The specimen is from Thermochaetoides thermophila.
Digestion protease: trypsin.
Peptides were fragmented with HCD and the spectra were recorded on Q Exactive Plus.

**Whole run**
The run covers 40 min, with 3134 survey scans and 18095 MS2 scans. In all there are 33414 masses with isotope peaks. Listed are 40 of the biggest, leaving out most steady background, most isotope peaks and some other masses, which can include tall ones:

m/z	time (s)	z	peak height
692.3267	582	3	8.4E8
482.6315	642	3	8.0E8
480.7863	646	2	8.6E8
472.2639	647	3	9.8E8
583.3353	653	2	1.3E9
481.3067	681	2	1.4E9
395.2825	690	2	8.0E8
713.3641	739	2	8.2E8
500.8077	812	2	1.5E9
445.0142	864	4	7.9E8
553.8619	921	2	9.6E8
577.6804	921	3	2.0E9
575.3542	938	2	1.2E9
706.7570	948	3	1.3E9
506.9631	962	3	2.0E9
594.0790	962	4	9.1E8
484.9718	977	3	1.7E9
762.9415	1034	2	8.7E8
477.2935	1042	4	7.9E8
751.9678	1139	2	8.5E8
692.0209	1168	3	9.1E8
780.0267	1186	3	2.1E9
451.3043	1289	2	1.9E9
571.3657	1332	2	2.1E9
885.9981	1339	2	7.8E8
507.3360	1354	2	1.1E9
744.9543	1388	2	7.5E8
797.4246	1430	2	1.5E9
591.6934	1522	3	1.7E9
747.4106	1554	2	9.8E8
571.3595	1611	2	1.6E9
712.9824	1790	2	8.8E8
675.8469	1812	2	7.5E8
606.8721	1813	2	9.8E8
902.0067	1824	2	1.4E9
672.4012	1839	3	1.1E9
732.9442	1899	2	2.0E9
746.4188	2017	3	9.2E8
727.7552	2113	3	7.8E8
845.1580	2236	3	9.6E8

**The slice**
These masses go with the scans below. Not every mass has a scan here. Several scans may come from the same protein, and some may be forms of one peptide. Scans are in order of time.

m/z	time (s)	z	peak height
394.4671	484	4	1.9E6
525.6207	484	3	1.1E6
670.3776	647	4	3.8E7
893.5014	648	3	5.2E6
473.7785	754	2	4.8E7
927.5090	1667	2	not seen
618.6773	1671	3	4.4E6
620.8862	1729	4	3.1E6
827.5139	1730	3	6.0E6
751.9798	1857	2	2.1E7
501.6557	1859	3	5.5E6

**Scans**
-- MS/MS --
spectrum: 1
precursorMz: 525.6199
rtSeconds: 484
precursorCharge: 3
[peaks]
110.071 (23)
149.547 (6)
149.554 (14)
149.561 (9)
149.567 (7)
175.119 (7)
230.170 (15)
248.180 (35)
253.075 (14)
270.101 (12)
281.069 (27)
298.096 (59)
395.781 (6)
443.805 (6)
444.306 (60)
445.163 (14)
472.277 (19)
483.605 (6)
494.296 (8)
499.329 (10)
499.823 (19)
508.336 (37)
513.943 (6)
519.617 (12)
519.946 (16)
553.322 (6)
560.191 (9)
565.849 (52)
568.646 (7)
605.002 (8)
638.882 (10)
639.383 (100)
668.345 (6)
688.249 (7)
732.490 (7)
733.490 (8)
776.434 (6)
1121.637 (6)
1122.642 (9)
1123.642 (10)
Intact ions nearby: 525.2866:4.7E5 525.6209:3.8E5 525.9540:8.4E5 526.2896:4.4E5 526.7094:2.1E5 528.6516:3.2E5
Sequences that fit:
#1 C[+57.0215]HFDQPGK[+229.1629]K[+229.1629] (very high, 99%)
Matched peaks:
110.07  immonium H
149.55  b(2)++
230.17  whole tag
270.10  a(2)
298.10  b(2)
395.78  y(3)++
444.31  y(4)++
445.16  b(3)
472.28  y(8)+++
499.82  y(5)-NH3++
508.34  y(5)++
519.62  p-H2O+++
519.95  p-NH3+++
560.19  b(4)
565.85  y(6)++
639.38  y(7)++
688.25  b(5)

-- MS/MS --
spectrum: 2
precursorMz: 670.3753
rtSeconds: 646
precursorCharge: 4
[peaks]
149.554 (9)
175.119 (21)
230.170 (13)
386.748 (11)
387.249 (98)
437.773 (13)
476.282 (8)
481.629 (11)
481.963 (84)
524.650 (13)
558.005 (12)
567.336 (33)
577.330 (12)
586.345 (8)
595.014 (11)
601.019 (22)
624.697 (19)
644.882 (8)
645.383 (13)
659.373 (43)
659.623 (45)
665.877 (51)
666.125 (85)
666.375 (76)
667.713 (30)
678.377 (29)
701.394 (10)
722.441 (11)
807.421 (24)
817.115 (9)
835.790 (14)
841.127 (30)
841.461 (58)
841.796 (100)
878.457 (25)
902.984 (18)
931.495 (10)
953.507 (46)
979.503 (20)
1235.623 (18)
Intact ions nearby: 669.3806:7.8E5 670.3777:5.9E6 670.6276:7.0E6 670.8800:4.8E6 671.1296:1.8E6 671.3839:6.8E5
Sequences that fit:
#1 [+229.1629]-K[+229.1629]ADTPK[+229.1629]DQQTAETTTSLR (very high, 99%)
Matched peaks:
175.12  y(1)
230.17  whole tag
387.25  b(3)++
437.77  b(4)++
476.28  y(4)
481.96  b(7)+++
524.65  b(8)+++
567.34  b(9)+++
577.33  y(5)
601.02  b(10)+++
624.70  b(11)+++
665.88  p-H2O++++
666.13  p-NH3++++
666.38  p-NH3++++ M+1
667.71  b(12)+++
678.38  y(6)
701.39  b(13)+++
722.44  b(7)++
807.42  y(7)
878.46  y(8)
902.98  y(14)++
953.51  y(15)++
979.50  y(9)
1235.62  y(11)

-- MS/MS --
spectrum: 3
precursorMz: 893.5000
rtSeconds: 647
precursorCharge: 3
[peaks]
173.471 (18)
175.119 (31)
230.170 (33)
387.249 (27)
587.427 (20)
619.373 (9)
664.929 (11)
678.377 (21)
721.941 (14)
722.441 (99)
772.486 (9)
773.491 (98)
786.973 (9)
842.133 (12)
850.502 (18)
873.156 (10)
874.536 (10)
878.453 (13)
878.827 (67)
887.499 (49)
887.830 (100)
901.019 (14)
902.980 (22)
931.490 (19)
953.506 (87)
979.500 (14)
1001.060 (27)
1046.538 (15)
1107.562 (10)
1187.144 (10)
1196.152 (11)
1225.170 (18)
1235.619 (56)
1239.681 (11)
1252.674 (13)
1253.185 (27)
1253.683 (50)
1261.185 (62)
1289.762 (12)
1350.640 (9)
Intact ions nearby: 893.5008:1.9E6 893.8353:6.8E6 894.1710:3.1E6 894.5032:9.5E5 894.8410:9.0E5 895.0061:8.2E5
Same neutral mass as scan 2, at another charge and at about the same time. Recurring here: scan 2's b(7)++, y(1), y(6), y(8), y(9), y(11), y(14)++ and y(15)++.
Sequences that fit:
#1 [+229.1629]-K[+229.1629]ADTPK[+229.1629]DQQTAETTTSLR (very high, 99%)
Matched peaks:
175.12  y(1)
230.17  whole tag
387.25  b(3)++
587.43  b(1)
664.93  b(6)++
678.38  y(6)
722.44  b(7)++
773.49  b(3)
850.50  b(9)++
874.54  b(4)
878.45  y(8)
887.50  p-H2O+++
887.83  p-NH3+++
901.02  b(10)++
902.98  y(14)++
953.51  y(15)++
979.50  y(9)
1001.06  b(12)++
1046.54  y(17)++
1107.56  y(10)
1187.14  b(16)-H2O++
1196.15  b(16)++
1235.62  y(11)
1350.64  y(12)

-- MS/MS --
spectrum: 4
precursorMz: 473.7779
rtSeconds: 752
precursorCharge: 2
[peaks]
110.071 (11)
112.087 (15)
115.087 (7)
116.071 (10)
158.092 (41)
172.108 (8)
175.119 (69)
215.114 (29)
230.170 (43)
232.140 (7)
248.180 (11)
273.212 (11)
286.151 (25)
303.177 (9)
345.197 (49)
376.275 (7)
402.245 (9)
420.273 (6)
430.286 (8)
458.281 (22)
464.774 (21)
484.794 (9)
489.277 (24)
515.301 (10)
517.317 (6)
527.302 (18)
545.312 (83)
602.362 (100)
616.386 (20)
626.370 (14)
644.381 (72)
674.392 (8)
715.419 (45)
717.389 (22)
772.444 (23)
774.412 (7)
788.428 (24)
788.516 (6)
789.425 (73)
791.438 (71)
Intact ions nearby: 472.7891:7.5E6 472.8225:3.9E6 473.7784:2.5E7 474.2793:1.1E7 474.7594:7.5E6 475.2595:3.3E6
Sequences that fit:
#1 [+229.1629]-DLSVAGR (very high, 99%)
Matched peaks:
112.09  immonium R-NH3
158.09  y(1)-NH3
175.12  y(1)
215.11  y(2)-NH3
230.17  whole tag
232.14  y(2)
286.15  y(3)-NH3
303.18  y(3)
345.20  b(1)
402.25  y(4)
430.29  a(2)
458.28  b(2)
464.77  p-H2O++
489.28  y(5)
517.32  a(3)
527.30  b(3)-H2O
545.31  b(3)
602.36  y(6)
616.39  a(4)
626.37  b(4)-H2O
644.38  b(4)
715.42  b(5)
772.44  b(6)

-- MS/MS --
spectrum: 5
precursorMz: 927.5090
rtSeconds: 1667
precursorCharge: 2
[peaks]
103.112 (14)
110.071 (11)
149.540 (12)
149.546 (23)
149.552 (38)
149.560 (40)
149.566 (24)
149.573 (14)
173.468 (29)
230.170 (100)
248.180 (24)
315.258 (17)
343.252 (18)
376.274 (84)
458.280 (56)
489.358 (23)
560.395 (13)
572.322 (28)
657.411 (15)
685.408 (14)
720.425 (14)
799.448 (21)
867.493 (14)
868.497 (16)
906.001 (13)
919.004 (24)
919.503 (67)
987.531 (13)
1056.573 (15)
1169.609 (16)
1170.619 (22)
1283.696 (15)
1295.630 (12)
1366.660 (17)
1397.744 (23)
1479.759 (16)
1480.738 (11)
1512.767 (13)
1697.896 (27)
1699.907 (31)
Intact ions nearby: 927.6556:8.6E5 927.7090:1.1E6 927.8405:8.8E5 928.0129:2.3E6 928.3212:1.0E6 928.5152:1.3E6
Sequences that fit:
#1 [+229.1629]-LDNLNSTFC[+57.0215]AIK[+229.1629] (very high, 99%)
Matched peaks:
230.17  whole tag
315.26  a(1)
343.25  b(1)
376.27  y(1)
458.28  b(2)
489.36  y(2)
560.40  y(3)
572.32  b(3)
657.41  a(4)
685.41  b(4)
720.43  y(4)
799.45  b(5)
867.49  y(5)
868.50  y(5) M+1
919.00  p-NH3++
987.53  b(7)
1169.61  y(8)
1170.62  y(8) M+1

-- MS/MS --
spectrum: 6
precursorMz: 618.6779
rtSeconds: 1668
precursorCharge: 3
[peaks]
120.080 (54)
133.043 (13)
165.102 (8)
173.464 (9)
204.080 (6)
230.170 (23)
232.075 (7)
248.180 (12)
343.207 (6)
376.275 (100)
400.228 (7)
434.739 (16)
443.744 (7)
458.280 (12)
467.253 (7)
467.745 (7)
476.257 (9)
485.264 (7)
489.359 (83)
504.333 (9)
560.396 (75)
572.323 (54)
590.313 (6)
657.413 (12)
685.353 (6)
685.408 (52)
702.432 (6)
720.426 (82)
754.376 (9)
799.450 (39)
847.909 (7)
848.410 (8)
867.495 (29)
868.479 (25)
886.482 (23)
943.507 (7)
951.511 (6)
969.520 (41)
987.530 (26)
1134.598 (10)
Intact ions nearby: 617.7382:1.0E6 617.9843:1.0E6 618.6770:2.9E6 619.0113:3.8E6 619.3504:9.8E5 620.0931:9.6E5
The same neutral mass as scan 5, at another charge and at about the same time. Recurring here: that scan's b(4), b(5), b(7), y(1), y(2), y(3), y(4) and y(5).
Sequences that fit:
#1 [+229.1629]-LDNLNSTFC[+57.0215]AIK[+229.1629] (very high, 99%)
Matched peaks:
120.08  immonium F
133.04  immonium C(cam)
204.08  int(C[+57.0215]A-CO)
230.17  whole tag
232.08  int(C[+57.0215]A)
376.28  y(1)
458.28  b(2)
476.26  y(6)-NH3++
489.36  y(2)
560.40  y(3)
572.32  b(3)
657.41  a(4)
685.41  b(4)
720.43  y(4)
799.45  b(5)
867.50  y(5)
868.48  b(6)-H2O
886.48  b(6)
951.51  y(6)-NH3
969.52  b(7)-H2O
987.53  b(7)
1134.60  b(8)

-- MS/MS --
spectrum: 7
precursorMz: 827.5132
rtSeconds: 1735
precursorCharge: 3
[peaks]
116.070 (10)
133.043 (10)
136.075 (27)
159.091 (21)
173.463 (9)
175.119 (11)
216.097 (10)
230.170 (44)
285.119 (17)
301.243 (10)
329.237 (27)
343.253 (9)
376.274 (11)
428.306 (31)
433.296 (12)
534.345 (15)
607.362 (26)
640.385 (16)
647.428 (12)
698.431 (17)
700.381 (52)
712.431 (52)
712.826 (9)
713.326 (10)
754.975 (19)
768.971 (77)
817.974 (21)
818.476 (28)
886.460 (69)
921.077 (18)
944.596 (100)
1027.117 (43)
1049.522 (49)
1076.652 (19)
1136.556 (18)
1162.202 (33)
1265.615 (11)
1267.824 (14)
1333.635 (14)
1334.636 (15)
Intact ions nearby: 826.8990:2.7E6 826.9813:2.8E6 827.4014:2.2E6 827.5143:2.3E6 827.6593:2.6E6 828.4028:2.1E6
Sequences that fit:
#1 [+229.1629]-VVPDSEK[+229.1629]PLIPSIITGK[+229.1629] (very high, 99%)
Matched peaks:
230.17  whole tag
301.24  a(1)
329.24  b(1)
376.27  y(1)
428.31  b(2)
433.30  y(2)
534.35  y(3)
607.36  b(7)++
640.39  b(4)
647.43  y(4)
712.43  b(9)++
768.97  b(10)++
921.08  y(13)++
944.60  y(7)
1027.12  y(15)++
1076.65  y(16)++
1267.82  y(10)
Probable co-eluting peptide: [+229.1629]-VQNEWYSQC[+57.0215]IP, charge 2, m/z 826.90; its peaks: y(1) 116.07, b(4) 700.38, b(5) 886.46, b(6) 1049.52, b(7) 1136.56

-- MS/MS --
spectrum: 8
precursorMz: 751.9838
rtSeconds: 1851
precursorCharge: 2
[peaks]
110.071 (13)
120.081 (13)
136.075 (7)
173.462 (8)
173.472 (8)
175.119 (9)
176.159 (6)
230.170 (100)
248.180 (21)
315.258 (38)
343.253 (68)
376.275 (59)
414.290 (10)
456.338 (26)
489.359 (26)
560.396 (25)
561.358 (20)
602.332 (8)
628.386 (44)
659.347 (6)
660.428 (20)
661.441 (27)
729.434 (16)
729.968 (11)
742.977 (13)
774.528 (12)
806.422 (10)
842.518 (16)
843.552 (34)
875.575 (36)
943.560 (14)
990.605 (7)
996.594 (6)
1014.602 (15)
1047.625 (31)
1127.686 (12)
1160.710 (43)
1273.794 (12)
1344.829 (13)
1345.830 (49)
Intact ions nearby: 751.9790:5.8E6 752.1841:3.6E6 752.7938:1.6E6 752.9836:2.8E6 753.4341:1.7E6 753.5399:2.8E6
Sequences that fit:
#1 [+229.1629]-IIGDTLTALK[+229.1629] (very high, 99%)
Matched peaks:
230.17  whole tag
315.26  a(1)
343.25  b(1)
376.28  y(1)
456.34  b(2)
489.36  y(2)
560.40  y(3)
628.39  b(4)
661.44  y(4)
729.43  b(5)
742.98  p-H2O++
774.53  y(5)
842.52  b(6)
875.58  y(6)
943.56  b(7)
990.61  y(7)
996.59  b(8)-H2O
1014.60  b(8)
1047.63  y(8)
1127.69  b(9)
1160.71  y(9)

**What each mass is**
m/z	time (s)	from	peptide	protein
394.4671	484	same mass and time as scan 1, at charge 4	C[+57.0215]HFDQPGK[+229.1629]K[+229.1629]	60S ribosomal protein L13 (G0S992)
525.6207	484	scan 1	C[+57.0215]HFDQPGK[+229.1629]K[+229.1629]	60S ribosomal protein L13 (G0S992)
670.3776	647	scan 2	[+229.1629]-K[+229.1629]ADTPK[+229.1629]DQQTAETTTSLR	60S ribosomal protein L13 (G0S992)
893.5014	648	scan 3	[+229.1629]-K[+229.1629]ADTPK[+229.1629]DQQTAETTTSLR	60S ribosomal protein L13 (G0S992)
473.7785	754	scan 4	[+229.1629]-DLSVAGR	aspartyl aminopeptidase (G0SHL4)
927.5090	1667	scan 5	[+229.1629]-LDNLNSTFC[+57.0215]AIK[+229.1629]	aspartyl aminopeptidase (G0SHL4)
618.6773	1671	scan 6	[+229.1629]-LDNLNSTFC[+57.0215]AIK[+229.1629]	aspartyl aminopeptidase (G0SHL4)
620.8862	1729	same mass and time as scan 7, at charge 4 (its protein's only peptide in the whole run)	[+229.1629]-VVPDSEK[+229.1629]PLIPSIITGK[+229.1629]	Chitobiosyldiphosphodolichol beta-mannosyltransferase (G0S6R2) (rests on one peptide)
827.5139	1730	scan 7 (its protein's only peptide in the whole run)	[+229.1629]-VVPDSEK[+229.1629]PLIPSIITGK[+229.1629]	Chitobiosyldiphosphodolichol beta-mannosyltransferase (G0S6R2) (rests on one peptide)
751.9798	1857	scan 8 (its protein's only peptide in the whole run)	[+229.1629]-IIGDTLTALK[+229.1629]	Alpha-keto ester reductase-like protein (G0RYA8) (rests on one peptide)
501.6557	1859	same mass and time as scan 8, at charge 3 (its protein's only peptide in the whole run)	[+229.1629]-IIGDTLTALK[+229.1629]	Alpha-keto ester reductase-like protein (G0RYA8) (rests on one peptide)

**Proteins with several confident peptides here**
- Scans 1, 2 and 3: 2 peptides of 60S ribosomal protein L13 (CTHT_0045000, G0S992, Chaetomium thermophilum). These scans cover residues 24-32 and 135-152 of its 213 residues.
- Scans 4, 5 and 6: 2 peptides of aspartyl aminopeptidase (CTHT_0070450, G0SHL4, Chaetomium thermophilum). These scans cover residues 124-130 and 263-274 of its 484 residues.